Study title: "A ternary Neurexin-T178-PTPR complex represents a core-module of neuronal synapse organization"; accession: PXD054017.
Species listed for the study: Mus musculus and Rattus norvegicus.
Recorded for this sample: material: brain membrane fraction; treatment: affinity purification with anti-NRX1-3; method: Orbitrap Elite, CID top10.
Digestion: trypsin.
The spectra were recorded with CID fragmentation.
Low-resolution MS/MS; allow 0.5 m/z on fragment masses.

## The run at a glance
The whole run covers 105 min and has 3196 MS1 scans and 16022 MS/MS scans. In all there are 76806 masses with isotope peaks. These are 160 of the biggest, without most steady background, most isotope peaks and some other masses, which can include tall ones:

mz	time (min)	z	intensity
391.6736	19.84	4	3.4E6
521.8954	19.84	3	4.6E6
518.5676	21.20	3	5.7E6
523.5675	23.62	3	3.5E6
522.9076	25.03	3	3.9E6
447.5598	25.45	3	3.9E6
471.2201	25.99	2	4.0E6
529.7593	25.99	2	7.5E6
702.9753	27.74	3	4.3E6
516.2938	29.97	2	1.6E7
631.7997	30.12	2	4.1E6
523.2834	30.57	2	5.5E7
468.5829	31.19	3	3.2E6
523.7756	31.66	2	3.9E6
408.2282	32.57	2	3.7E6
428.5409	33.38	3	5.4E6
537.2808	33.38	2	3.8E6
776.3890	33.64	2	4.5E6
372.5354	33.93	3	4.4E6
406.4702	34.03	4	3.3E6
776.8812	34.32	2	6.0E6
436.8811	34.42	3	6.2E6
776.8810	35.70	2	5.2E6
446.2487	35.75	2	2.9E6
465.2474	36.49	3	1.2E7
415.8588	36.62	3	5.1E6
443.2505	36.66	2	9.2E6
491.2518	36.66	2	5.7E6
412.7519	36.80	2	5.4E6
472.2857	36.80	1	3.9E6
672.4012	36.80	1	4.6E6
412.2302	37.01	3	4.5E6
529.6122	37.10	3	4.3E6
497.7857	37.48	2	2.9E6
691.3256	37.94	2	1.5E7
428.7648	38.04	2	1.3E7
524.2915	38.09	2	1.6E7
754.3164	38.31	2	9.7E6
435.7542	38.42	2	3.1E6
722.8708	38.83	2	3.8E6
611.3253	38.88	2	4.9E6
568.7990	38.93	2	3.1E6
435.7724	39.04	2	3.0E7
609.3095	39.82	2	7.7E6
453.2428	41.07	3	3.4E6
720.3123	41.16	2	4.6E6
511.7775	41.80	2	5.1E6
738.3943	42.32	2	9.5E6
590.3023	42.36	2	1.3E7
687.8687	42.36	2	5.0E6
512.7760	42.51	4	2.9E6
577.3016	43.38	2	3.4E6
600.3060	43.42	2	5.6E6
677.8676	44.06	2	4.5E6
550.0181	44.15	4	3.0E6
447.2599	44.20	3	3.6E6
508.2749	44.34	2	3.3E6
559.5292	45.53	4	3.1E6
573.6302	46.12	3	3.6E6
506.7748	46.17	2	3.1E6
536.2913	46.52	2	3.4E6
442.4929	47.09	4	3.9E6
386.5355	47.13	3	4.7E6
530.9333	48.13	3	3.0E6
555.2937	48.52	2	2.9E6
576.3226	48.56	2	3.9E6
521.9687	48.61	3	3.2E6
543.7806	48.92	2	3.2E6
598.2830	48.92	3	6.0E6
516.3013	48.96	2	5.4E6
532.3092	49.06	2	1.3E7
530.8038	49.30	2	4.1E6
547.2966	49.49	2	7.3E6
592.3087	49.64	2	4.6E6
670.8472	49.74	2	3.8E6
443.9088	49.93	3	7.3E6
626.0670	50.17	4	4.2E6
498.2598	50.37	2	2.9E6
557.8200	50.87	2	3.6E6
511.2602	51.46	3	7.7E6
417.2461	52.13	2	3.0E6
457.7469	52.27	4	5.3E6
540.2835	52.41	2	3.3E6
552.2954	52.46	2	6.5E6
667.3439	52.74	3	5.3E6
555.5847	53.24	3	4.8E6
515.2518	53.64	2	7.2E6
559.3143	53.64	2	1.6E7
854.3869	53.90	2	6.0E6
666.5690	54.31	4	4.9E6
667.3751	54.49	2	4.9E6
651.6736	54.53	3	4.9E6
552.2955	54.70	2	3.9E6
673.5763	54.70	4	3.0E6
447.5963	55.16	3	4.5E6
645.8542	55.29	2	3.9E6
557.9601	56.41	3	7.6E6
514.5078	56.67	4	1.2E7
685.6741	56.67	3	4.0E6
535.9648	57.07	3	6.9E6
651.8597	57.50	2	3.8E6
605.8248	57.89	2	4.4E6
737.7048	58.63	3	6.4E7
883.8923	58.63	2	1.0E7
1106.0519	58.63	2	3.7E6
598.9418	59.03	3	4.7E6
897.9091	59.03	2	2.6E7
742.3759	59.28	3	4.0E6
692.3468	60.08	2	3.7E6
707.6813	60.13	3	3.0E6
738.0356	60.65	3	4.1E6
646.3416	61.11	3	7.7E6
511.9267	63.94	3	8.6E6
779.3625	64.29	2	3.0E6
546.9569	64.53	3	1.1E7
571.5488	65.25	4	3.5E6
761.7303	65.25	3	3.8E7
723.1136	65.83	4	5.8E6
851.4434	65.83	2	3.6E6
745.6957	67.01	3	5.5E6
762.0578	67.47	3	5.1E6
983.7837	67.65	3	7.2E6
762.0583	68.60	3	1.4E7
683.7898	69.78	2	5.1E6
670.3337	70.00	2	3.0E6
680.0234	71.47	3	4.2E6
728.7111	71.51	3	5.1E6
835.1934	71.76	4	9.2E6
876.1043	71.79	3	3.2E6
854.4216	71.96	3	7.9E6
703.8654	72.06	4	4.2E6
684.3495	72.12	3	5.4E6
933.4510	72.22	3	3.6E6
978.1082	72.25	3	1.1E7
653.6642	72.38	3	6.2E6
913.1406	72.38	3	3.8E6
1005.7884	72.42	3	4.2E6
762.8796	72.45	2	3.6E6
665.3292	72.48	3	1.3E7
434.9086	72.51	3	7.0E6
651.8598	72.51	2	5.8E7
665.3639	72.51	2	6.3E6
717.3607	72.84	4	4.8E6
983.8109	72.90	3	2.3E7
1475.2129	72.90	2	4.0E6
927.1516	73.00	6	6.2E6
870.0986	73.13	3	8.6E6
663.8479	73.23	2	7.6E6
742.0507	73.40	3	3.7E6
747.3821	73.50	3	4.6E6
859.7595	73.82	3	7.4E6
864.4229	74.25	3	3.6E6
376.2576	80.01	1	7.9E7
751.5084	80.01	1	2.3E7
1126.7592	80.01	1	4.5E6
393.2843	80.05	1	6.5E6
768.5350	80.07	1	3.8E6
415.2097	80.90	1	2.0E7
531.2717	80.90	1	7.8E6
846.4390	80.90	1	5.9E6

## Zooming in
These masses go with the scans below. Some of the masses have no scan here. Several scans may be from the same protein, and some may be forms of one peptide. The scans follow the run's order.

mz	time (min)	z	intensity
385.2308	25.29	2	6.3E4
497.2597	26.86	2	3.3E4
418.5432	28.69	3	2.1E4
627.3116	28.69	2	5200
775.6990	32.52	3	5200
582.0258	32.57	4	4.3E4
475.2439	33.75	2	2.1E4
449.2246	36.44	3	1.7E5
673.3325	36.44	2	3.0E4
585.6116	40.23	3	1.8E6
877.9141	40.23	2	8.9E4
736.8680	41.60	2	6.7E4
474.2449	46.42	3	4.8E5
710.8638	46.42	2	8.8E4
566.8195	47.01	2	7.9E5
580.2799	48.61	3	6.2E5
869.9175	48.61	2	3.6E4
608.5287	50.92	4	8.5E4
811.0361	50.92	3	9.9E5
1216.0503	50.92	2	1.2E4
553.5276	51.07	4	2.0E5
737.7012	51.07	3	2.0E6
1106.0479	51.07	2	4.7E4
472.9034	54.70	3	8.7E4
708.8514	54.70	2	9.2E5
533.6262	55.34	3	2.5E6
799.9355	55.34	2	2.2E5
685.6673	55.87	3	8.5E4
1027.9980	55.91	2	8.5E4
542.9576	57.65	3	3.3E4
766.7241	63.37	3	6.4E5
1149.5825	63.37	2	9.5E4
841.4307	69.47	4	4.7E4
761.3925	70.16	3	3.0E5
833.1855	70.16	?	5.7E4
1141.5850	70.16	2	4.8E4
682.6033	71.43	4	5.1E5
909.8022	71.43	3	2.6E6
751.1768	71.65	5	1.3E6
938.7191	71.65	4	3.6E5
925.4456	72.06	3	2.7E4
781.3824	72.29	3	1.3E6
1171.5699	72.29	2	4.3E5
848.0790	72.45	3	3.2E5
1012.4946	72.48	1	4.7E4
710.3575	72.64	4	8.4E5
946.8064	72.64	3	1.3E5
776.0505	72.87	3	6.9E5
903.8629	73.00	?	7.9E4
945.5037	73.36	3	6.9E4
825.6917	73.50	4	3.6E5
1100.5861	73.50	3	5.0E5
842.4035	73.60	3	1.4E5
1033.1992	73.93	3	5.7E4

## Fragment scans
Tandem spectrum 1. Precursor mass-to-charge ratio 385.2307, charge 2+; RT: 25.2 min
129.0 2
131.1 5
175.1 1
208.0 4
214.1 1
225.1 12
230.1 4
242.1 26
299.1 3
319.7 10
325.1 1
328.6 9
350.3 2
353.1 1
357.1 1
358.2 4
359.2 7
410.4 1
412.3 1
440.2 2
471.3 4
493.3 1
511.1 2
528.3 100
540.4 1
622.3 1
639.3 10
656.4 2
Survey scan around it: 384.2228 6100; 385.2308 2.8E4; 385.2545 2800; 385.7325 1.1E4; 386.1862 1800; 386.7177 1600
What each peak is: b2-NH3 = 225.1, y2 = 230.1, b2 = 242.1, b3 = 299.1, b6²⁺ or y6-H2O²⁺ = 319.7, y6²⁺ = 328.6, y3 = 358.2, y4 = 471.3, y5 = 528.3, b5 = 540.4, y6-NH3 = 639.3, y6 = 656.4
Ranking:
- LQGLKPN 0.99
Source protein: Receptor-type tyrosine-protein phosphatase delta (Ptprd, Q64487)

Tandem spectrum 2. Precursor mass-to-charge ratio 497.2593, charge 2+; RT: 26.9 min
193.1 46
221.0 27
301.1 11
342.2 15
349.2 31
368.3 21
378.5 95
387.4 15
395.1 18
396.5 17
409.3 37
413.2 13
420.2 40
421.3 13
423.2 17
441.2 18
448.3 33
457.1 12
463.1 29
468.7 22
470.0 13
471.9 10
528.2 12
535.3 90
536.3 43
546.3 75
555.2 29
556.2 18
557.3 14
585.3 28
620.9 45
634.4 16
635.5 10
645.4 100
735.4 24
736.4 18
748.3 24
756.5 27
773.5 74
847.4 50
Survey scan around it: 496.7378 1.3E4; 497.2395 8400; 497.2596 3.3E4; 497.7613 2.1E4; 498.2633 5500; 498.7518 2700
What each peak is: a2 = 193.1, b2 = 221.0, b3 = 349.2, y6²⁺ = 387.4, y3 = 409.3, b4 = 448.3, y7²⁺ = 468.7, y4 = 546.3, b5 = 585.3, y5 = 645.4, b6 = 748.3, y6 = 773.5, b7 = 847.4
Ranking:
- GYQVHYVK 0.99
Source protein: Receptor-type tyrosine-protein phosphatase delta (Ptprd, Q64487)

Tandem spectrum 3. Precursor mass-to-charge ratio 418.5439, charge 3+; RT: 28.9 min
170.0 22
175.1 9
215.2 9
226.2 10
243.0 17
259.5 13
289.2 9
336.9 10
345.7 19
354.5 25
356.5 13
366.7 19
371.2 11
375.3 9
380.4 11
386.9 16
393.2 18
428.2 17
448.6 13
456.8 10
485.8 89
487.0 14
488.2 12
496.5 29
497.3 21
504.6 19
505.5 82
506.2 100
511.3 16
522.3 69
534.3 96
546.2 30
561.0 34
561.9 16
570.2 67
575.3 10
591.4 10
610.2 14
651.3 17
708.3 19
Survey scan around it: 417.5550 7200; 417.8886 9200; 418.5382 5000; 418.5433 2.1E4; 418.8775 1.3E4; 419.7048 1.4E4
What each peak is: a2 = 215.2, b7²⁺ = 366.7, a4 = 371.2, y3 = 393.2, y7²⁺ = 428.2, y8²⁺ = 456.8, b9²⁺ = 504.6, y9²⁺ = 506.2, y4 = 522.3, b5 = 546.2, y10²⁺ = 570.2, y5 = 651.3, y6 = 708.3
Ranking:
- NKVGFGEEM[+15.9949]VK 0.99
Source protein: Receptor-type tyrosine-protein phosphatase delta (Ptprd, Q64487)

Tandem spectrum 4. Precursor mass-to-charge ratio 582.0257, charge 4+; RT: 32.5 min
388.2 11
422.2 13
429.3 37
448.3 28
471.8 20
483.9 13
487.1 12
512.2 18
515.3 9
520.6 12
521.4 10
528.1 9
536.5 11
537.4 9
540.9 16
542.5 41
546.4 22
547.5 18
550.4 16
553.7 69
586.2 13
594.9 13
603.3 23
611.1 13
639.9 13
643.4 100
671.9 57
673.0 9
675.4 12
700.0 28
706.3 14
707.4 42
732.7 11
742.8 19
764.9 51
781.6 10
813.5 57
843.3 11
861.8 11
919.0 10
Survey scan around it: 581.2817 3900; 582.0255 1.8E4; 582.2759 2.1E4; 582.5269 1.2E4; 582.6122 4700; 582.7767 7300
What each peak is: y4 = 388.2, y8²⁺ = 422.2, y12³⁺ = 429.3, y16³⁺ = 542.5, y6 = 546.4, y11²⁺ = 594.9, b5 = 603.3, y13²⁺ = 671.9, y7 = 706.3, y14²⁺ = 707.4, y15²⁺ = 764.9, y16²⁺ = 813.5, y8 = 843.3, y17²⁺ = 861.8, y18²⁺ = 919.0
Ranking:
- VKTC[+57.0215]NPPDAGPM[+15.9949]VVHC[+57.0215]SAGVGR 0.99
Source protein: Receptor-type tyrosine-protein phosphatase delta (Ptprd, Q64487)

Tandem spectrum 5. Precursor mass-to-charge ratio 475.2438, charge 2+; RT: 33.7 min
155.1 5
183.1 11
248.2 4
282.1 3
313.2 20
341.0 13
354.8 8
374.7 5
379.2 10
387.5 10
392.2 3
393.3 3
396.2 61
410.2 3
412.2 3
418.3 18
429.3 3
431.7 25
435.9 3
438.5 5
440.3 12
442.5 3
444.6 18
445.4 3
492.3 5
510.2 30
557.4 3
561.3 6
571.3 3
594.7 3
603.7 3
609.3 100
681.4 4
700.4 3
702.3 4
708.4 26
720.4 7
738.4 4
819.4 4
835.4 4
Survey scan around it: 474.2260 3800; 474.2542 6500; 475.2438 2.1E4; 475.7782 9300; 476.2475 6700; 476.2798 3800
What each peak is: y2 = 248.2, a4 = 313.2, b4 = 341.0, y6²⁺ = 354.8, y3 = 379.2, y7²⁺ = 396.2, a5 = 412.2, y8²⁺ = 431.7, b5 = 440.3, y4-H2O = 492.3, y4 = 510.2, b6 = 571.3, y5 = 609.3, b7 = 702.3, y6 = 708.4
Ranking:
- SAT[-18.0106]VVMMTK 0.85
- something else 0.15
Source protein: Receptor-type tyrosine-protein phosphatase delta (Ptprd, Q64487)

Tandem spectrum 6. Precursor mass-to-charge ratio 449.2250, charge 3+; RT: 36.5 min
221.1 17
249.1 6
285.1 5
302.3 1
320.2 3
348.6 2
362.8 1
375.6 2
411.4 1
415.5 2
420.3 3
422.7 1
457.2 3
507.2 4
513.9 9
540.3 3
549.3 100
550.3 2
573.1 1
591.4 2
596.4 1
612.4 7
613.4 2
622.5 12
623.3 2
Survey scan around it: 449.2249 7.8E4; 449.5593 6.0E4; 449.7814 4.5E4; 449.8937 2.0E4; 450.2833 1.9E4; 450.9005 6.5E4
What each peak is: a2 = 221.1, b2 = 249.1, b3 = 320.2, b7²⁺ = 420.3, y8²⁺ = 457.2, y5 = 507.2, y9²⁺ = 513.9, y10-H2O²⁺ = 540.3, y10²⁺ = 549.3, y11²⁺ or y6 = 622.5
Ranking:
- TFALYKN[+0.9840]GSSEK 0.98
Source protein: Receptor-type tyrosine-protein phosphatase delta (Ptprd, Q64487)

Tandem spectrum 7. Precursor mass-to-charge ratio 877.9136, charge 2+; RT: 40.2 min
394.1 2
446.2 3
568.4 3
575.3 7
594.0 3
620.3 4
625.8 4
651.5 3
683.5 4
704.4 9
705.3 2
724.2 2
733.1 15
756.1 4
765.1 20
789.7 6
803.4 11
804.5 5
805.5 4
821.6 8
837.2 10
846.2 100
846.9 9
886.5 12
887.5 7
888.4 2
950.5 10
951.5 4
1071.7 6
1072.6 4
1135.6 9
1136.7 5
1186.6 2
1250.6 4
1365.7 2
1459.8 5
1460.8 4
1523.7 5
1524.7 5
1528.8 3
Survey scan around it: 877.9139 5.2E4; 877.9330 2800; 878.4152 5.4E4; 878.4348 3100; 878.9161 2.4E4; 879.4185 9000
What each peak is: y4 = 446.2, y10²⁺ = 568.4, y5 = 575.3, b5 = 620.3, y11²⁺ = 625.8, y12²⁺ = 683.5, y6 = 704.4, y6+i = 705.3, y13²⁺ = 765.1, y7 = 803.4, y7+i = 804.5, y14²⁺ = 821.6, y8 = 950.5, y8+i = 951.5, y10 = 1135.6, y10+i = 1136.7, y11 = 1250.6, y12 = 1365.7, b13 = 1523.7, b13+i = 1524.7, y13 = 1528.8
Ranking:
- ILYDDGKM[+15.9949]VEEVDGR 0.99
Source protein: Receptor-type tyrosine-protein phosphatase delta (Ptprd, Q64487)

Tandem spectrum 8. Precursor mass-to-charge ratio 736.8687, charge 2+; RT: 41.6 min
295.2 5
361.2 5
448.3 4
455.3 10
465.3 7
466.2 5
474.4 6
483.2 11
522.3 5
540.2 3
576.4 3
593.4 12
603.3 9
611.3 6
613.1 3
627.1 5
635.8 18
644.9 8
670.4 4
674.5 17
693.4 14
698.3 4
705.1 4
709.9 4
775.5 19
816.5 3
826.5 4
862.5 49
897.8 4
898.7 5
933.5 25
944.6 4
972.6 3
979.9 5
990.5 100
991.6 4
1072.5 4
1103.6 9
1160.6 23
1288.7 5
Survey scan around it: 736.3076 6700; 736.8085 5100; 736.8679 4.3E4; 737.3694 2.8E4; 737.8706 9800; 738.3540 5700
What each peak is: b3-H2O = 295.2, y3 = 361.2, a5 = 455.3, b5-H2O = 465.3, y4 = 474.4, b5 = 483.2, b6-H2O = 522.3, b6 = 540.2, b7-H2O = 593.4, y5 = 603.3, b7 = 611.3, y13-H2O²⁺ = 635.8, y13²⁺ = 644.9, a8 = 670.4, y6 = 674.5, y14²⁺ = 693.4, b8 = 698.3, y7 = 775.5, y8 = 862.5, y9 = 933.5, y10-H2O = 972.6, y10 = 990.5, y10+i = 991.6, y11 = 1103.6, y12 = 1160.6, y13 = 1288.7
Ranking:
- SPQGLGASTAEIS[+27.9949]AR 0.85
- something else 0.15
Source protein: Receptor-type tyrosine-protein phosphatase delta (Ptprd, Q64487)

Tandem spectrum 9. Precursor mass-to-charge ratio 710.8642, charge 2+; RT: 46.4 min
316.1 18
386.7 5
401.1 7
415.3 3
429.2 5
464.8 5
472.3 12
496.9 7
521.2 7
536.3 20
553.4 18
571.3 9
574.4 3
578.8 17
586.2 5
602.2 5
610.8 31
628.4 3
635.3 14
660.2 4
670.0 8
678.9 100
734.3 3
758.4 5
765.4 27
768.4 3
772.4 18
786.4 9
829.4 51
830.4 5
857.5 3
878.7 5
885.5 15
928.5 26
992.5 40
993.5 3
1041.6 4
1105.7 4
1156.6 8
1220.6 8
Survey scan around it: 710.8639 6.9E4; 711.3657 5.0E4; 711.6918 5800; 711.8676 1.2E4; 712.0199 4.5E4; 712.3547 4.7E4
What each peak is: b3 = 316.1, y6²⁺ = 386.7, a4 = 401.1, y7²⁺ = 415.3, b4 = 429.2, y8²⁺ = 496.9, y4 = 536.3, y9²⁺ = 553.4, b5-H2O = 574.4, y10²⁺ = 610.8, y5 = 635.3, a7 = 758.4, b7-H2O = 768.4, y6 = 772.4, b7 = 786.4, y7 = 829.4, y7+i = 830.4, a8 = 857.5, b8 = 885.5, y8 = 992.5, y8+i = 993.5, y9 = 1105.7, y10 = 1220.6
Ranking:
- TVDIYGHVTLM[+15.9949]R 0.99
Source protein: Receptor-type tyrosine-protein phosphatase delta (Ptprd, Q64487)

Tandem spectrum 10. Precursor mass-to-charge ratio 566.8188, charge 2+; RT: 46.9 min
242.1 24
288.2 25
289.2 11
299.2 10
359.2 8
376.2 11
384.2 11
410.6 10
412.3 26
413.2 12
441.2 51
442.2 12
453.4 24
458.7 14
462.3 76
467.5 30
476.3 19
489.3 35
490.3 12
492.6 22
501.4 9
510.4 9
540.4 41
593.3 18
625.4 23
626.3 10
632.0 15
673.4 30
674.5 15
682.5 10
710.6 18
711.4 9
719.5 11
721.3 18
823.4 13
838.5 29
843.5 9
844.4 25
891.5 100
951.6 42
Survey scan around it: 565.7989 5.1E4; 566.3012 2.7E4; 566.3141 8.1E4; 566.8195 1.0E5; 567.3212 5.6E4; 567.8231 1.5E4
Compared with scan 1, this peptide measures about 363.18 Da heavier. Shared peaks include that scan's b2, b3 and b5. Moved by the same mass, divided by the ion's charge: that scan's y2 to 593.3 (y5 here), y3 to 721.3 (y6 here), y5 to 891.5 (y8 here), y6²⁺ to 510.4 (y9²⁺ here).
What each peak is: b2 = 242.1, b3 = 299.2, a4 = 384.2, b4 = 412.3, y9²⁺ = 510.4, b5 = 540.4, y5 = 593.3, y6 = 721.3, b8 = 838.5, y8 = 891.5, b9 = 951.6
Ranking:
- LQGLKPNSLY 0.99
Source protein: Receptor-type tyrosine-protein phosphatase delta (Ptprd, Q64487)

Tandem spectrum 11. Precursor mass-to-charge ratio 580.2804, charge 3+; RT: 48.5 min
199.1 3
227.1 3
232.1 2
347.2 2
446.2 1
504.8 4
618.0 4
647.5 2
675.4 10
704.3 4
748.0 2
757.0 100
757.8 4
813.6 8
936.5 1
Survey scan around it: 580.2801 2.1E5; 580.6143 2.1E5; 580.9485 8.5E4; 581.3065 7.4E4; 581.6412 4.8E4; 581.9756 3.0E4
Relative to scan 7, this peptide measures about 15.99 Da lighter. Shared peaks include that scan's y4 and y6. Shifted by that mass, divided by the ion's charge: that scan's y11²⁺ to 618.0, y12²⁺ to 675.4, y13²⁺ to 757.0, y14²⁺ to 813.6.
What each peak is: a2 = 199.1, b2 = 227.1, y2 = 232.1, y3 = 347.2, y4 = 446.2, y11²⁺ = 618.0, y12²⁺ = 675.4, y6 = 704.3, y13-H2O²⁺ = 748.0, y13²⁺ = 757.0, y14²⁺ = 813.6, b8 = 936.5
Ranking:
- ILYDDGKMVEEVDGR 0.99
Source protein: Receptor-type tyrosine-protein phosphatase delta (Ptprd, Q64487)

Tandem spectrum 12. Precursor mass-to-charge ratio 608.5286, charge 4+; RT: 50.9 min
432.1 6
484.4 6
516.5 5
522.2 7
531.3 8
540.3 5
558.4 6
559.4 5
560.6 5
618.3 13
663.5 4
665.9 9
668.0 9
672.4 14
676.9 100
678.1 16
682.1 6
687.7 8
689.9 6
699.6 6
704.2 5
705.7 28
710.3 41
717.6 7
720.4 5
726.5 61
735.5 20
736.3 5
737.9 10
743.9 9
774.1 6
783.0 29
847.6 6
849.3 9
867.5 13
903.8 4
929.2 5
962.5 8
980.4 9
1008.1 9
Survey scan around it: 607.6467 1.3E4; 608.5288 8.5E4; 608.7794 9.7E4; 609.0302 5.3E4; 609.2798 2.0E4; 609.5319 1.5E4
What each peak is: y3 = 432.1, b10-H2O²⁺ = 531.3, b10²⁺ = 540.3, y5 = 618.3, y11-H2O²⁺ = 668.0, y17³⁺ = 672.4, y11²⁺ = 676.9, y18³⁺ = 710.3, b7-H2O = 720.4, y12²⁺ = 726.5, y19³⁺ = 743.9, y13²⁺ = 783.0, y14²⁺ = 847.6, b8-H2O = 849.3, b8 = 867.5, y15²⁺ = 929.2, b9-H2O = 962.5, b9 = 980.4, y17²⁺ = 1008.1
Ranking:
- SDTIASYELVYRDGDQGEEQR 0.99
Source protein: Receptor-type tyrosine-protein phosphatase delta (Ptprd, Q64487)

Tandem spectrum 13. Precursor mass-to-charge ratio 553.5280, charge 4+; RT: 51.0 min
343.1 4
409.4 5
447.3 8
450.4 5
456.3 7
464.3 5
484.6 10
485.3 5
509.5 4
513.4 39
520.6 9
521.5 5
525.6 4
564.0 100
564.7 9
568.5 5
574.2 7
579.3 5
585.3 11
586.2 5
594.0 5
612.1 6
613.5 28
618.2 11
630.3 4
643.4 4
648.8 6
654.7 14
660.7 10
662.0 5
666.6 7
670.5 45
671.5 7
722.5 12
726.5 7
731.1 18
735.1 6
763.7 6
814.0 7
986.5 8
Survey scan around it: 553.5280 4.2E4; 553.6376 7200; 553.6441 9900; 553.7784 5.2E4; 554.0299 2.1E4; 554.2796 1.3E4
What each peak is: b3 = 343.1, y3 = 450.4, b4 = 456.3, y8²⁺ = 513.4, y9²⁺ = 564.0, y4 = 579.3, b5 = 585.3, b5+i = 586.2, b11²⁺ = 594.0, y10²⁺ or b12-H2O²⁺ = 613.5, y11²⁺ = 670.5, y12²⁺ = 735.1, y13²⁺ = 763.7, y14²⁺ = 814.0, b9 = 986.5
Ranking:
- LTQIETGENVTGM[+15.9949]ELEFKR 0.99
Source protein: Receptor-type tyrosine-protein phosphatase delta (Ptprd, Q64487)

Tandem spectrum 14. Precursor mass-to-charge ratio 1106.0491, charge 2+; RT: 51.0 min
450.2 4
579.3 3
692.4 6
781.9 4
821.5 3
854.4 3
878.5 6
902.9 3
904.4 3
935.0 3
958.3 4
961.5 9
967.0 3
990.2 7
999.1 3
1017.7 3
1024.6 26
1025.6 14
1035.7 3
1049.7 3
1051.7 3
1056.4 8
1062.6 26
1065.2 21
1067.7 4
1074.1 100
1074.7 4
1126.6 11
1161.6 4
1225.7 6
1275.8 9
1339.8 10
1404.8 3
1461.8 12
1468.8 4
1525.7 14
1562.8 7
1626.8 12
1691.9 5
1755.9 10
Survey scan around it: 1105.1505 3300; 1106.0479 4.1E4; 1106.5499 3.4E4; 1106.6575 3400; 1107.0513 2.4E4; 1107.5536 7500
What each peak is: y3 = 450.2, y4 = 579.3, y5 = 692.4, y6 = 821.5, b8-H2O = 854.4, y15²⁺ = 878.5, y16²⁺ = 935.0, y17-H2O²⁺ = 990.2, y17²⁺ = 999.1, y8 = 1025.6, y18²⁺ = 1049.7, b10-H2O = 1067.7, y9 = 1126.6, y11 = 1339.8, y12 = 1468.8, y13 = 1525.7, y14 = 1626.8, y15 = 1755.9
Ranking:
- LTQIETGENVTGM[+15.9949]ELEFKR 0.99
Source protein: Receptor-type tyrosine-protein phosphatase delta (Ptprd, Q64487)

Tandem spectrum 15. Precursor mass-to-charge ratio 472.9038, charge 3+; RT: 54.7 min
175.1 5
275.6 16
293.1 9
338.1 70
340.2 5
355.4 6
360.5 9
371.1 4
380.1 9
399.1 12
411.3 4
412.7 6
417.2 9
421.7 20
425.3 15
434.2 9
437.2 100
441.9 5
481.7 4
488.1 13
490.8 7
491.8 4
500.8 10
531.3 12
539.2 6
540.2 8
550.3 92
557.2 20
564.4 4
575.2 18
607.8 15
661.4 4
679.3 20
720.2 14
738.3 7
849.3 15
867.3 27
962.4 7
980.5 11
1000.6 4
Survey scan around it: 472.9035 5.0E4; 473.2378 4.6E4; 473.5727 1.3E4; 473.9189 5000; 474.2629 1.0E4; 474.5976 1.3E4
Against scan 12, this peptide measures about 1014.40 Da lighter. The peaks in common include scan 12's b8, b9 and b10²⁺. Moved by the same mass, divided by the ion's charge: scan 12's y13²⁺ to 275.6 (y4²⁺ here), y14²⁺ to 340.2 (y5²⁺ here), y15²⁺ to 421.7 (y6²⁺ here), y17²⁺ to 500.8 (y8²⁺ here).
What each peak is: y1 = 175.1, y4²⁺ = 275.6, y2 = 338.1, y5²⁺ = 340.2, b4-H2O = 399.1, y6-H2O²⁺ = 412.7, b4 = 417.2, y6²⁺ = 421.7, b8-H2O²⁺ = 425.3, b8²⁺ = 434.2, y3 = 437.2, b9-H2O²⁺ = 481.7, b5 = 488.1, b9²⁺ = 490.8, y8²⁺ = 500.8, b10-H2O²⁺ = 531.3, b10²⁺ = 540.2, y4 = 550.3, y9²⁺ or b6-H2O = 557.2, b6 = 575.2, y10²⁺ = 607.8, y5-H2O = 661.4, y5 = 679.3, b7-H2O = 720.2, b7 = 738.3, b8-H2O = 849.3, b8 = 867.3, b9-H2O = 962.4, b9 = 980.5, y8 = 1000.6
Ranking:
- SDTIASYELVYR 0.99
Source protein: Receptor-type tyrosine-protein phosphatase delta (Ptprd, Q64487)

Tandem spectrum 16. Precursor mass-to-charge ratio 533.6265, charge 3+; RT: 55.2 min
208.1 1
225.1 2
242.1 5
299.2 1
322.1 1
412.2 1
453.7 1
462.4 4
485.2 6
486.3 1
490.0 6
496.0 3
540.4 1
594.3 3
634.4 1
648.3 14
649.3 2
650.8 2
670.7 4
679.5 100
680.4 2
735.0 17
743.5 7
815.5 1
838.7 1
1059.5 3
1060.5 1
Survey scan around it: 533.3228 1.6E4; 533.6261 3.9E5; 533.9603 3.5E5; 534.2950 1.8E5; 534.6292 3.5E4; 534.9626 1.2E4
Against scan 10, this peptide measures about 466.23 Da heavier. The peaks in common include scan 10's b2, b3, b4 and b5. Moved by the same mass: scan 10's y5 to 1059.5 (y8 here).
What each peak is: b2 = 242.1, b3 = 299.2, y2 = 322.1, b4 = 412.2, y3 = 485.2, y3+i = 486.3, y12³⁺ = 496.0, b5 = 540.4, y9²⁺ = 594.3, y4 = 648.3, y4+i = 649.3, y10²⁺ = 650.8, y11²⁺ = 679.5, y8 = 1059.5, y8+i = 1060.5
Ranking:
- LQGLKPNSLYYFR 0.99
Source protein: Receptor-type tyrosine-protein phosphatase delta (Ptprd, Q64487)

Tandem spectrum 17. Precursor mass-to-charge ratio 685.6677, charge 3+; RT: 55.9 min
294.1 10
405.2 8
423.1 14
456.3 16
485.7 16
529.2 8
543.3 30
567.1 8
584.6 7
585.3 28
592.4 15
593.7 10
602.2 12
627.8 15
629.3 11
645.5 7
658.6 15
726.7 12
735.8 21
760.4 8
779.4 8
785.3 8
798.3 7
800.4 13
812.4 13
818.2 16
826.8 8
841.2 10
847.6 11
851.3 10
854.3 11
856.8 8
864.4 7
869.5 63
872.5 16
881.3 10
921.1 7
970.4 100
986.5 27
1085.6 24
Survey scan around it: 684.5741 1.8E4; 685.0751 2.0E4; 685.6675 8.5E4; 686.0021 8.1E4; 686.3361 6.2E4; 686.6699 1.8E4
Against scan 13, the neutral mass is about 156.10 Da lighter. Shared peaks include that scan's b4, b5, b9 and b11²⁺. Moved by the same mass, divided by the ion's charge: scan 13's y3 to 294.1 (y2 here), y4 to 423.1 (y3 here), y9²⁺ to 485.7 (y8²⁺ here), y11²⁺ to 592.4 (y10²⁺ here), y14²⁺ to 735.8 (y13²⁺ here).
What each peak is: y2 = 294.1, y3-H2O = 405.2, y3 = 423.1, b4 = 456.3, y8²⁺ = 485.7, b10²⁺ = 543.3, b5 = 585.3, y10²⁺ = 592.4, b11²⁺ = 593.7, y13²⁺ = 735.8, b14²⁺ = 760.4, y14²⁺ = 800.4, y6 = 812.4, y7-H2O = 851.3, y15²⁺ = 856.8, y7 = 869.5, b16-H2O²⁺ or b8 = 872.5, b16²⁺ = 881.3, y16²⁺ = 921.1, y8 = 970.4, b9 = 986.5, b10 = 1085.6
Ranking:
- LTQIETGENVTGM[+15.9949]ELEFK 0.99
Source protein: Receptor-type tyrosine-protein phosphatase delta (Ptprd, Q64487)

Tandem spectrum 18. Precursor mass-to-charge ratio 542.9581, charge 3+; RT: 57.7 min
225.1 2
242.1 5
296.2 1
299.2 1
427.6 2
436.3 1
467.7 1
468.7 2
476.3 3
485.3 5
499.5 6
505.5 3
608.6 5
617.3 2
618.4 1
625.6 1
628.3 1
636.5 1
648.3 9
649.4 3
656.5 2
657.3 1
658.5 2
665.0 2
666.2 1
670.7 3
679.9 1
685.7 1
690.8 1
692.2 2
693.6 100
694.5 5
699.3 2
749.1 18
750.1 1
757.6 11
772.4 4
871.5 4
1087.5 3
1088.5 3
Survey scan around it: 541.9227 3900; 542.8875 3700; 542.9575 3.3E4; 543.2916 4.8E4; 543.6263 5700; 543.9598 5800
Relative to scan 16, the neutral mass is about 27.99 Da heavier. The peaks in common include that scan's b2, y3 and y4. Moved by the same mass, divided by the ion's charge: scan 16's y8 to 1087.5, y9²⁺ to 608.6, y11²⁺ to 693.6, y12³⁺ to 505.5.
What each peak is: b2 = 242.1, y3 = 485.3, y12³⁺ = 505.5, y9²⁺ = 608.6, y4 = 648.3, y4+i = 649.4, y11²⁺ = 693.6, y12²⁺ = 757.6, y8 = 1087.5, y8+i = 1088.5
Ranking:
- LQGLKPNS[+27.9949]LYYFR 0.85
- something else 0.15
Source protein: Receptor-type tyrosine-protein phosphatase delta (Ptprd, Q64487)

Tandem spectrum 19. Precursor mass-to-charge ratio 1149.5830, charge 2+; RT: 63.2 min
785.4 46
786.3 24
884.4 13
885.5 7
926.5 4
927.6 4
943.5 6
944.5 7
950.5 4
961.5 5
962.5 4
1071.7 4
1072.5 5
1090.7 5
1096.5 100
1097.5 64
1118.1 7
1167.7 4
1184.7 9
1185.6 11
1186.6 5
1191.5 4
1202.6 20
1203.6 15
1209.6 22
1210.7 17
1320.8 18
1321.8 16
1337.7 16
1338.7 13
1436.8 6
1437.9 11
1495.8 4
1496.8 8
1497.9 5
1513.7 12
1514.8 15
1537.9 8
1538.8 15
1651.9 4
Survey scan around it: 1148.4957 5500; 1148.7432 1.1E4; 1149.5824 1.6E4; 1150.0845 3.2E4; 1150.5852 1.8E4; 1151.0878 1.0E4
What each peak is: y7 = 785.4, y7+i = 786.3, y8 = 884.4, y8+i = 885.5, b9-H2O = 943.5, b9-NH3 = 944.5, b9 = 961.5, b9+i = 962.5, b10-NH3 = 1072.5, y10 = 1096.5, y10+i = 1097.5, b11-H2O = 1184.7, b11-NH3 = 1185.6, b11-NH3+i = 1186.6, b11 = 1202.6, b11+i = 1203.6, y11 = 1209.6, y11+i = 1210.7, y12 = 1337.7, y12+i = 1338.7, y13 = 1436.8, b14-H2O = 1495.8, b14-NH3 = 1496.8, b14-NH3+i = 1497.9, b14 = 1513.7, y14 = 1537.9
Ranking:
- TNLDGM[+15.9949]ITVQLPDVPANENIK 0.90
Source protein: Receptor-type tyrosine-protein phosphatase delta (Ptprd, Q64487)

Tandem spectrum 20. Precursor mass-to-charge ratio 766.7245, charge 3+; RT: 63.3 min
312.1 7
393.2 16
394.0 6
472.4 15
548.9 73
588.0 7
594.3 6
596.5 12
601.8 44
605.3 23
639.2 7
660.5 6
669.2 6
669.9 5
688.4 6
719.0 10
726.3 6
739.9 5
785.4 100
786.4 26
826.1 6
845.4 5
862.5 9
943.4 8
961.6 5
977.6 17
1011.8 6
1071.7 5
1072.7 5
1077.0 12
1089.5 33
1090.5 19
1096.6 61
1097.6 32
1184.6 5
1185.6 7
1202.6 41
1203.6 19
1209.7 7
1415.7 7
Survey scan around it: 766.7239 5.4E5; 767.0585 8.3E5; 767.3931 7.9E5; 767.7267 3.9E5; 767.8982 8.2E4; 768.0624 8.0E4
The same neutral mass as scan 19, at another charge and at about the same time. The peaks in common include scan 19's b9, b11, y7, y10 and y11.
What each peak is: b3-NH3 = 312.1, y7²⁺ = 393.2, y10²⁺ = 548.9, y11-H2O²⁺ = 596.5, b11²⁺ = 601.8, y11²⁺ = 605.3, y12-H2O²⁺ = 660.5, y12²⁺ = 669.2, y6 = 688.4, y13²⁺ = 719.0, y7 = 785.4, y7+i = 786.4, y15²⁺ = 826.1, b8-NH3 = 845.4, b8 = 862.5, b9-H2O = 943.4, b9 = 961.6, b20²⁺ = 1077.0, b10 = 1089.5, b10+i = 1090.5, y10 = 1096.6, y10+i = 1097.6, b11-H2O = 1184.6, b11-NH3 = 1185.6, b11 = 1202.6, b11+i = 1203.6, y11 = 1209.7
Ranking:
- TNLDGM[+15.9949]ITVQLPDVPANENIK 0.90
Source protein: Receptor-type tyrosine-protein phosphatase delta (Ptprd, Q64487)

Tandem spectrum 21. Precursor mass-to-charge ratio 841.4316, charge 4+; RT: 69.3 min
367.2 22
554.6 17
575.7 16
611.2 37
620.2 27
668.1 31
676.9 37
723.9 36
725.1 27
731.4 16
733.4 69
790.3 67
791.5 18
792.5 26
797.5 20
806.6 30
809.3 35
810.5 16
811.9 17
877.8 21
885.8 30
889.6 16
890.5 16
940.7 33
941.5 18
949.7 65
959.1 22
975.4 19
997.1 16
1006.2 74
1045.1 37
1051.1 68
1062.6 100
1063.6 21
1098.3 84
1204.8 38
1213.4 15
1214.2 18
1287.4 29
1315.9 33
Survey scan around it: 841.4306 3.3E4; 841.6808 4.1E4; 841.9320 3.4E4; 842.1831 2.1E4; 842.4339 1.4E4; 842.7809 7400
What each peak is: y6²⁺ = 367.2, b11²⁺ = 620.2, b12²⁺ = 676.9, y13²⁺ = 723.9, y6 = 733.4, y7 = 790.3, y7+i = 791.5, y14²⁺ = 792.5, b14²⁺ = 797.5, b7 = 806.6, b23³⁺ = 877.8, y15²⁺ = 885.8, b15²⁺ = 890.5, y16²⁺ = 949.7, b16²⁺ = 959.1, y25³⁺ = 975.4, y17-H2O²⁺ = 997.1, y17²⁺ = 1006.2, y27³⁺ = 1051.1, y18²⁺ = 1062.6, y19²⁺ = 1098.3, b21-H2O²⁺ = 1204.8, b22²⁺ = 1287.4, b23²⁺ = 1315.9
Ranking:
- LVINHTQM[+15.9949]NTALIQWHPPVDTFGPLQGYR 0.99
Source protein: Receptor-type tyrosine-protein phosphatase delta (Ptprd, Q64487)

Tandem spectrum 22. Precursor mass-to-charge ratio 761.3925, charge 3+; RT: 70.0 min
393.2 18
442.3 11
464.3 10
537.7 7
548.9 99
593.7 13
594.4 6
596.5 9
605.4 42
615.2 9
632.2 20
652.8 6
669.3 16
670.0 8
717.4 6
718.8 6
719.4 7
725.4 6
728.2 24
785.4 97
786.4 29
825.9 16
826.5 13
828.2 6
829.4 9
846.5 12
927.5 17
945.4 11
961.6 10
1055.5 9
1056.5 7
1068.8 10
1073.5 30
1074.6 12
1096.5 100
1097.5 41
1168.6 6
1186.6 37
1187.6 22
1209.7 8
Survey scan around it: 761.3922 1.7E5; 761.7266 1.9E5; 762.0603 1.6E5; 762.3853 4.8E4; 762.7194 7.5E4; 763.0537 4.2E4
Relative to scan 19, this peptide measures about 16.00 Da lighter. Recurring here: that scan's y7, y10 and y11. Moved by the same mass: that scan's b9 to 945.4, b11 to 1186.6.
What each peak is: y7²⁺ = 393.2, b10²⁺ = 537.7, y10²⁺ = 548.9, b11²⁺ = 593.7, y11-H2O²⁺ = 596.5, y11²⁺ = 605.4, b6-NH3 = 615.2, b6 = 632.2, y12²⁺ = 669.3, y13²⁺ = 718.8, b7-NH3 = 728.2, y7 = 785.4, y7+i = 786.4, y15²⁺ = 825.9, b8-H2O = 828.2, b8-NH3 = 829.4, b8 = 846.5, b9-H2O = 927.5, b9 = 945.4, b20²⁺ = 1068.8, b10 = 1073.5, b10+i = 1074.6, y10 = 1096.5, y10+i = 1097.5, b11-H2O = 1168.6, b11 = 1186.6, b11+i = 1187.6, y11 = 1209.7
Ranking:
- TNLDGMITVQLPDVPANENIK 0.90
Source protein: Receptor-type tyrosine-protein phosphatase delta (Ptprd, Q64487)

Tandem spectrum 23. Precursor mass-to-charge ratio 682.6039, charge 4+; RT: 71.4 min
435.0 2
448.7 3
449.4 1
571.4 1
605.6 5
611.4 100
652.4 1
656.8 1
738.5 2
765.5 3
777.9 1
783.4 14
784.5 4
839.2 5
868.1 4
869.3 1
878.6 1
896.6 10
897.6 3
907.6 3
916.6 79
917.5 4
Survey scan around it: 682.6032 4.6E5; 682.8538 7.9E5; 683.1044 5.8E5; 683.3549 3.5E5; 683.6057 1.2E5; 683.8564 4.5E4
What each peak is: y16³⁺ = 611.4, b8-H2O = 765.5, b8 = 783.4, b8+i = 784.5, y15²⁺ = 868.1, b9 = 896.6, b9+i = 897.6, y16²⁺ = 916.6
Ranking:
- VLLSAIEGIPGSDYVNANYIDGYRK 0.90
Source protein: Receptor-type tyrosine-protein phosphatase delta (Ptprd, Q64487)

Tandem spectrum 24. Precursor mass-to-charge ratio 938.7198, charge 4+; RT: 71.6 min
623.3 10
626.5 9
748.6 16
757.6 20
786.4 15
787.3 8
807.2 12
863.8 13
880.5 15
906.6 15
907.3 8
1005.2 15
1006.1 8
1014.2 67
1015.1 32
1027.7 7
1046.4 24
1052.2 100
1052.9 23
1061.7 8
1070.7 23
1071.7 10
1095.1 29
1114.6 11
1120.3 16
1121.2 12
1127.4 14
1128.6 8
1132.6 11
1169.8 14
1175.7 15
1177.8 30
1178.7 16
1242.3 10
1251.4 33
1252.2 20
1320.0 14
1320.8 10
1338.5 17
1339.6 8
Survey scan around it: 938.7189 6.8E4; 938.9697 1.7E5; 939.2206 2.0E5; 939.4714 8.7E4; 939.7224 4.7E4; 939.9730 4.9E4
What each peak is: y6 = 623.3, b11²⁺ = 626.5, b13²⁺ = 757.6, y7 = 786.4, y7+i = 787.3, b14²⁺ = 807.2, y18²⁺ = 1014.2, y28³⁺ = 1052.2, y19-H2O²⁺ = 1061.7, y19²⁺ = 1070.7, b10 = 1114.6, y20²⁺ = 1120.3, y21²⁺ = 1177.8, y22²⁺ = 1251.4, y23²⁺ = 1320.0, y12 = 1338.5, y12+i = 1339.6
Ranking:
- EVELKPYIAAHFDVLPTEFTLGDDKHYGGFTNK 0.90
Source protein: Receptor-type tyrosine-protein phosphatase delta (Ptprd, Q64487)

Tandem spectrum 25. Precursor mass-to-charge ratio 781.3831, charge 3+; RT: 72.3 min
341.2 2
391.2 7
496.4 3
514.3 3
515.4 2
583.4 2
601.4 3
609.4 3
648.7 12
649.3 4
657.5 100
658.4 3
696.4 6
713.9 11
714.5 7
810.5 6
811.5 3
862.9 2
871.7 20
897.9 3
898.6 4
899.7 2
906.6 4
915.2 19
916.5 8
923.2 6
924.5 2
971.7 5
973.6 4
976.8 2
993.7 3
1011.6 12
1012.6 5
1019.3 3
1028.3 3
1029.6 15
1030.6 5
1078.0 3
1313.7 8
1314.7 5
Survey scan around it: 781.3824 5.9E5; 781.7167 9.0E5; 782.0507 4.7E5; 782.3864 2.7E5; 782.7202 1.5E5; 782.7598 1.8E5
What each peak is: y3 = 391.2, b5-H2O = 496.4, b5 = 514.3, b6 = 601.4, y5 = 609.4, y11-H2O²⁺ or y11-NH3²⁺ = 648.7, y11²⁺ = 657.5, y6 = 696.4, y12²⁺ = 713.9, y7 = 810.5, y7+i = 811.5, y14²⁺ = 871.7, b8-H2O = 898.6, b8-H2O+i = 899.7, y15²⁺ = 915.2, b8 = 916.5, y16²⁺ = 971.7, y8 = 973.6, b17²⁺ = 976.8, b9-H2O = 1011.6, b9-H2O+i = 1012.6, y17²⁺ = 1028.3, b9 = 1029.6, b9+i = 1030.6, y11 = 1313.7, y11+i = 1314.7
Ranking:
- TSVLLSWEIPENYNSAM[+15.9949]PFK 0.99
Source protein: Receptor-type tyrosine-protein phosphatase delta (Ptprd, Q64487)

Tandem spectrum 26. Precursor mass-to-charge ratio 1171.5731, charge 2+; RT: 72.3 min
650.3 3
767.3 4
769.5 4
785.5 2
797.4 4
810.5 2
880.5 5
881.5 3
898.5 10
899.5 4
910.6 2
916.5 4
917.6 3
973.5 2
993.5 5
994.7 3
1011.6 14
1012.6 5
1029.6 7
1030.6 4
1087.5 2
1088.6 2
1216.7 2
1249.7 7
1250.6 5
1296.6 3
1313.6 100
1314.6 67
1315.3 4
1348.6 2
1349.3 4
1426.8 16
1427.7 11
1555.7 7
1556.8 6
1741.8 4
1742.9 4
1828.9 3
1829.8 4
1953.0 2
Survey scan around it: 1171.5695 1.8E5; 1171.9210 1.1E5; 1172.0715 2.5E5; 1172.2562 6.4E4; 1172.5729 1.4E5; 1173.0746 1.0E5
Same neutral mass as scan 25, at another charge and at about the same time. Shared peaks include that scan's b8, b9, y7, y8 and y11.
What each peak is: b7-H2O = 769.5, y7 = 810.5, b8-H2O = 898.5, b8 = 916.5, b8+i = 917.6, y8 = 973.5, b9-H2O = 1011.6, b9 = 1029.6, b9+i = 1030.6, y9 = 1087.5, y9+i = 1088.6, y11-NH3 = 1296.6, y11 = 1313.6, y11+i = 1314.6, y12 = 1426.8, y12+i = 1427.7, y13 = 1555.7, y13+i = 1556.8, y14 = 1741.8, y14+i = 1742.9, y15 = 1828.9
Ranking:
- TSVLLSWEIPENYNSAM[+15.9949]PFK 0.90
Source protein: Receptor-type tyrosine-protein phosphatase delta (Ptprd, Q64487)

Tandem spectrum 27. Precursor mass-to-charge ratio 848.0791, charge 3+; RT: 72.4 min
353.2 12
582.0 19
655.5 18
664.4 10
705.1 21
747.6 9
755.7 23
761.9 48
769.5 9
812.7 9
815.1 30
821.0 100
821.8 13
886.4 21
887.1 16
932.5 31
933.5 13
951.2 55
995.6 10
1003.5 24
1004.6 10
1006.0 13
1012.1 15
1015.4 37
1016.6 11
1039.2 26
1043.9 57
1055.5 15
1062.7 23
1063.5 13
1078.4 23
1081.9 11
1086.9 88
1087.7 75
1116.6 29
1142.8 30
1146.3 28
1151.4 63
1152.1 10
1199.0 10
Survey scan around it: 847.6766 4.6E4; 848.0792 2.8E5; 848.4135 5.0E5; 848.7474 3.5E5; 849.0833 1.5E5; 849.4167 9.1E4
What each peak is: b3-NH3 = 353.2, b11-H2O²⁺ = 655.5, b11²⁺ = 664.4, b12-H2O²⁺ = 705.1, y13²⁺ = 755.7, y15²⁺ = 886.4, y8 = 932.5, y8+i = 933.5, y16²⁺ = 951.2, y9 = 1003.5, y9+i = 1004.6, y17²⁺ = 1015.4, y18²⁺ = 1043.9, b18²⁺ = 1055.5, b19-H2O²⁺ = 1081.9, y19²⁺ = 1086.9, y10 = 1116.6, b20-H2O²⁺ = 1146.3, y20²⁺ = 1151.4
Ranking:
- QLQSGQEYVFFVLAVM[+15.9949]DHAESK 0.99
Source protein: Receptor-type tyrosine-protein phosphatase delta (Ptprd, Q64487)

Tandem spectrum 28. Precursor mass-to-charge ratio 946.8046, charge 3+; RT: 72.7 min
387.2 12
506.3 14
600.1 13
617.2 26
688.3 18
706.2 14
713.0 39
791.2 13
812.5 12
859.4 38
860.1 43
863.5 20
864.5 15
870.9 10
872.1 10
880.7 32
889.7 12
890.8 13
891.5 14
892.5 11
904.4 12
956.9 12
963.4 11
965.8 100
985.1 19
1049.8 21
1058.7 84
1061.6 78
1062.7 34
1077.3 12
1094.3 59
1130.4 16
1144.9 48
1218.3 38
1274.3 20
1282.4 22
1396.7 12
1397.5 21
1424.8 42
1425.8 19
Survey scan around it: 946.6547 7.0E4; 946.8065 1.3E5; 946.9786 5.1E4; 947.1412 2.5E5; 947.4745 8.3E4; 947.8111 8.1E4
What each peak is: b3-NH3 = 387.2, y4 = 506.3, y10²⁺ = 600.1, y18³⁺ or b6-NH3 = 706.2, y12²⁺ = 713.0, y14²⁺ = 791.2, y15²⁺ = 859.4, y7 = 863.5, b15-H2O²⁺ = 880.7, b15²⁺ = 889.7, b7-H2O = 891.5, y23³⁺ = 904.4, y17²⁺ = 965.8, y18²⁺ = 1058.7, y9 = 1061.6, y9+i = 1062.7, y19²⁺ = 1094.3, y20²⁺ = 1144.9, y21²⁺ = 1218.3, y22²⁺ = 1282.4, b12-H2O = 1396.7, y12 = 1424.8, y12+i = 1425.8
Ranking:
- QFQFTAWPDHGVPEHPTPFLAFLR 0.99
Source protein: Receptor-type tyrosine-protein phosphatase delta (Ptprd, Q64487)

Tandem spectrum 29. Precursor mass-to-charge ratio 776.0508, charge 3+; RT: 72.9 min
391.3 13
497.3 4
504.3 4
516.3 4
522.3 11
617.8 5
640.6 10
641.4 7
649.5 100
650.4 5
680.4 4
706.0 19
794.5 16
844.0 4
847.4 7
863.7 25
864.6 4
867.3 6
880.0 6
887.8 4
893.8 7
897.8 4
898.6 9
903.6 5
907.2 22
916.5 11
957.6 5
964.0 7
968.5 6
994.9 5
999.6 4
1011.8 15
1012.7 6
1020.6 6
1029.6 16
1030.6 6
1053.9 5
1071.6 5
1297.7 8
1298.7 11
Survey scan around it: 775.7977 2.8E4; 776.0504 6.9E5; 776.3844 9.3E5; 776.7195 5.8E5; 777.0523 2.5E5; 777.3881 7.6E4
Relative to scan 25, this peptide measures about 16.00 Da lighter. Shared peaks include scan 25's b8, b9 and y3. Shifted by that mass, divided by the ion's charge: scan 25's b17²⁺ to 968.5, y6 to 680.4, y7 to 794.5, y8 to 957.6, y11 to 1297.7.
What each peak is: y3 = 391.3, y4-H2O = 504.3, y4 = 522.3, y11²⁺ = 649.5, y6 = 680.4, y12²⁺ = 706.0, y7 = 794.5, y14²⁺ = 863.7, b8-H2O or y15-NH3²⁺ = 898.6, y15²⁺ = 907.2, b8 = 916.5, y8 = 957.6, b17²⁺ = 968.5, b9 = 1029.6, b9+i = 1030.6, y9 = 1071.6, y11 = 1297.7
Ranking:
- TSVLLSWEIPENYNSAMPFK 0.99
Source protein: Receptor-type tyrosine-protein phosphatase delta (Ptprd, Q64487)

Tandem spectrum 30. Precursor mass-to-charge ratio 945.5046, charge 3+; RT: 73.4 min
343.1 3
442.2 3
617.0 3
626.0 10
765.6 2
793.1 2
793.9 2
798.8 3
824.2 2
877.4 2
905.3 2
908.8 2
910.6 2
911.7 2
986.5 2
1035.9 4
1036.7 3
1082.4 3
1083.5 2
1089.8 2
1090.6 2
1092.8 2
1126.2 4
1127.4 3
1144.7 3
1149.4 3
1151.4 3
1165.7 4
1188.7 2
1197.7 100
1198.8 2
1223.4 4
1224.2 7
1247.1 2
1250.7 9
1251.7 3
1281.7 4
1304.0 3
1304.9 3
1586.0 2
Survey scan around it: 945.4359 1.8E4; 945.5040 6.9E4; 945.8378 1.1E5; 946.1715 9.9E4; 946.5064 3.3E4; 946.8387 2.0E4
What each peak is: b3 = 343.1, b4 = 442.2, y12²⁺ = 626.0, b7 = 765.6, b14²⁺ = 793.1, y19²⁺ = 1035.9, y10 = 1082.4, y10+i = 1083.5, y12 = 1250.7, y12+i = 1251.7, y24²⁺ = 1304.0
Ranking:
- DINVPLLPMEHLIVPADTSM[+15.9949]TLTGLK 0.90
Source protein: Receptor-type tyrosine-protein phosphatase delta (Ptprd, Q64487)

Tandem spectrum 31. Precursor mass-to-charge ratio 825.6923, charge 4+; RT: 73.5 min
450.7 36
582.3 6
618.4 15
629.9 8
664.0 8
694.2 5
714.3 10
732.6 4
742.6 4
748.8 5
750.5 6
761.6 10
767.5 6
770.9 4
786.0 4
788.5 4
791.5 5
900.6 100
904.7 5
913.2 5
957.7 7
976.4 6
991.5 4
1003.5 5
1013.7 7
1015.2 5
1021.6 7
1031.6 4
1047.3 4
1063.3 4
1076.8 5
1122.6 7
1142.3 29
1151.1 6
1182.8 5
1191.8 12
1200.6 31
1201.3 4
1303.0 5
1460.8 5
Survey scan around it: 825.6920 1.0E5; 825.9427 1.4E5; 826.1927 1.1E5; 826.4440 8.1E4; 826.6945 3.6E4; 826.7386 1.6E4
What each peak is: y8²⁺ = 450.7, y5 = 618.4, b13²⁺ = 629.9, y13²⁺ = 694.2, b7-H2O = 714.3, b7 = 732.6, y14²⁺ = 750.5, a8 = 761.6, y8 = 900.6, b9 = 904.7, b19²⁺ = 957.7, y19²⁺ = 1021.6, b21-H2O²⁺ = 1063.3, b22²⁺ = 1122.6, b23-H2O²⁺ = 1142.3, b23²⁺ = 1151.1, b24-H2O²⁺ = 1191.8, b24²⁺ = 1200.6, b15 = 1460.8
Ranking:
- VLAFTSIGDGPLSSDIQVITQTGVPGQPLNFK 0.90
Source protein: Receptor-type tyrosine-protein phosphatase delta (Ptprd, Q64487)

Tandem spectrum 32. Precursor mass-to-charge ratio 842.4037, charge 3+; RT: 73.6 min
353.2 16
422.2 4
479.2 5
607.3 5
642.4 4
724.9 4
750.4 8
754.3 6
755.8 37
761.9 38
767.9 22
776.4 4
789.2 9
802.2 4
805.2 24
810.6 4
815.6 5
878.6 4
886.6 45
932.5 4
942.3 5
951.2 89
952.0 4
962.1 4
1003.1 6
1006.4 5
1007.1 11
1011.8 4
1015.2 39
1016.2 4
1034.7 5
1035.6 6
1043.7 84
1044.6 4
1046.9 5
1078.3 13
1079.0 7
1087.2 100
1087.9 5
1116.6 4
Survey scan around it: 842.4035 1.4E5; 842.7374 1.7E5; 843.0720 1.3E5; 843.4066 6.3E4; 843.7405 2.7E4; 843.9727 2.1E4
Compared with scan 27, this peptide measures about 17.03 Da lighter. Recurring here: that scan's y8, y10, y13²⁺, y15²⁺, y16²⁺, y17²⁺, y18²⁺ and y19²⁺.
What each peak is: b3 = 353.2, b4-H2O = 422.2, b5-H2O = 479.2, b6-H2O = 607.3, b7 = 754.3, y13²⁺ = 755.8, b13²⁺ = 761.9, y20³⁺ = 767.9, y14²⁺ = 805.2, y15²⁺ = 886.6, y8 = 932.5, y16²⁺ = 951.2, y17²⁺ = 1015.2, y18²⁺ = 1043.7, y19-H2O²⁺ or y19-NH3²⁺ = 1078.3, y19²⁺ = 1087.2, y10 = 1116.6
Ranking:
- [-17.0265]-QLQSGQEYVFFVLAVM[+15.9949]DHAESK 0.99
Source protein: Receptor-type tyrosine-protein phosphatase delta (Ptprd, Q64487)

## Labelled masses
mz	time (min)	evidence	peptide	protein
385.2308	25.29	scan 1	LQGLKPN	Ptprd
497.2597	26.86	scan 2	GYQVHYVK	Ptprd
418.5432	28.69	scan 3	NKVGFGEEM[+15.9949]VK	Ptprd
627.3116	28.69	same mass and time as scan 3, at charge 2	NKVGFGEEM[+15.9949]VK	Ptprd
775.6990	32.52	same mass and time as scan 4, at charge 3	VKTC[+57.0215]NPPDAGPM[+15.9949]VVHC[+57.0215]SAGVGR	Ptprd
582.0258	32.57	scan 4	VKTC[+57.0215]NPPDAGPM[+15.9949]VVHC[+57.0215]SAGVGR	Ptprd
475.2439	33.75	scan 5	SAT[-18.0106]VVMMTK	Ptprd
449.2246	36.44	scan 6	TFALYKN[+0.9840]GSSEK	Ptprd
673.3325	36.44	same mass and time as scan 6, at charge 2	TFALYKN[+0.9840]GSSEK	Ptprd
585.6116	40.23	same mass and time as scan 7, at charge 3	ILYDDGKM[+15.9949]VEEVDGR	Ptprd
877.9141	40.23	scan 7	ILYDDGKM[+15.9949]VEEVDGR	Ptprd
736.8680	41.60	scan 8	SPQGLGASTAEIS[+27.9949]AR	Ptprd
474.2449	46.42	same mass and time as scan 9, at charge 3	TVDIYGHVTLM[+15.9949]R	Ptprd
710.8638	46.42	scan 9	TVDIYGHVTLM[+15.9949]R	Ptprd
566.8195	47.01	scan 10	LQGLKPNSLY	Ptprd
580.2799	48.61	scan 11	ILYDDGKMVEEVDGR	Ptprd
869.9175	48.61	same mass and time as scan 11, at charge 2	ILYDDGKMVEEVDGR	Ptprd
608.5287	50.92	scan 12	SDTIASYELVYRDGDQGEEQR	Ptprd
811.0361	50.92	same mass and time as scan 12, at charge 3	SDTIASYELVYRDGDQGEEQR	Ptprd
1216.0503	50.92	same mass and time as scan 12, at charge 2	SDTIASYELVYRDGDQGEEQR	Ptprd
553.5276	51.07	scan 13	LTQIETGENVTGM[+15.9949]ELEFKR	Ptprd
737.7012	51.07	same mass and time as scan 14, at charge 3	LTQIETGENVTGM[+15.9949]ELEFKR	Ptprd
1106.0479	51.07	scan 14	LTQIETGENVTGM[+15.9949]ELEFKR	Ptprd
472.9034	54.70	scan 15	SDTIASYELVYR	Ptprd
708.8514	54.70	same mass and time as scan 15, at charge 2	SDTIASYELVYR	Ptprd
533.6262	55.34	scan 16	LQGLKPNSLYYFR	Ptprd
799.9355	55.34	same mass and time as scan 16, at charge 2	LQGLKPNSLYYFR	Ptprd
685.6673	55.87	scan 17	LTQIETGENVTGM[+15.9949]ELEFK	Ptprd
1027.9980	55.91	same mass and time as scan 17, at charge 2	LTQIETGENVTGM[+15.9949]ELEFK	Ptprd
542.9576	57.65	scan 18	LQGLKPNS[+27.9949]LYYFR	Ptprd
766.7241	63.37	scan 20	TNLDGM[+15.9949]ITVQLPDVPANENIK	Ptprd
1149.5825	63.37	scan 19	TNLDGM[+15.9949]ITVQLPDVPANENIK	Ptprd
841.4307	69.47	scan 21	LVINHTQM[+15.9949]NTALIQWHPPVDTFGPLQGYR	Ptprd
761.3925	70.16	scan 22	TNLDGMITVQLPDVPANENIK	Ptprd
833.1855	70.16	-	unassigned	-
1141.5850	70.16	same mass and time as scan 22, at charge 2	TNLDGMITVQLPDVPANENIK	Ptprd
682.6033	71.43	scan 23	VLLSAIEGIPGSDYVNANYIDGYRK	Ptprd
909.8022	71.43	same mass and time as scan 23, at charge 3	VLLSAIEGIPGSDYVNANYIDGYRK	Ptprd
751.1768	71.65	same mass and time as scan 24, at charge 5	EVELKPYIAAHFDVLPTEFTLGDDKHYGGFTNK	Ptprd
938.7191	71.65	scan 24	EVELKPYIAAHFDVLPTEFTLGDDKHYGGFTNK	Ptprd
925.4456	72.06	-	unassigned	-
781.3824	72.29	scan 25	TSVLLSWEIPENYNSAM[+15.9949]PFK	Ptprd
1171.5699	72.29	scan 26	TSVLLSWEIPENYNSAM[+15.9949]PFK	Ptprd
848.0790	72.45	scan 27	QLQSGQEYVFFVLAVM[+15.9949]DHAESK	Ptprd
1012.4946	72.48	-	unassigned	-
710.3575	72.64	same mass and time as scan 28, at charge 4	QFQFTAWPDHGVPEHPTPFLAFLR	Ptprd
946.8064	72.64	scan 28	QFQFTAWPDHGVPEHPTPFLAFLR	Ptprd
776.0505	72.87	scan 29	TSVLLSWEIPENYNSAMPFK	Ptprd
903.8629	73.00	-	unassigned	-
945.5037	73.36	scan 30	DINVPLLPMEHLIVPADTSM[+15.9949]TLTGLK	Ptprd
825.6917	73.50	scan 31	VLAFTSIGDGPLSSDIQVITQTGVPGQPLNFK	Ptprd
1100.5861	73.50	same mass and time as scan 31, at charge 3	VLAFTSIGDGPLSSDIQVITQTGVPGQPLNFK	Ptprd
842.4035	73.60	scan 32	[-17.0265]-QLQSGQEYVFFVLAVM[+15.9949]DHAESK	Ptprd
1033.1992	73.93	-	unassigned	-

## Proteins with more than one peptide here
- Scans 1, 2, 3, 4, 5, 6, 7, 8, 9, 10, 11, 12, 13, 14, 15, 16, 17, 18, 19, 20, 21, 22, 23, 24, 25, 26, 27, 28, 29, 30, 31 and 32: 24 peptides of Receptor-type tyrosine-protein phosphatase delta (Ptprd, Q64487). These scans cover residues 492-523, 541-561, 572-584, 589-603, 746-753, 829-857, 899-909, 960-985, 1032-1066, 1118-1138, 1185-1239, 1397-1421, 1448-1456, 1497-1508, 1513-1536, 1538-1559, 1578-1589 and 1632-1650 of its 1912 residues.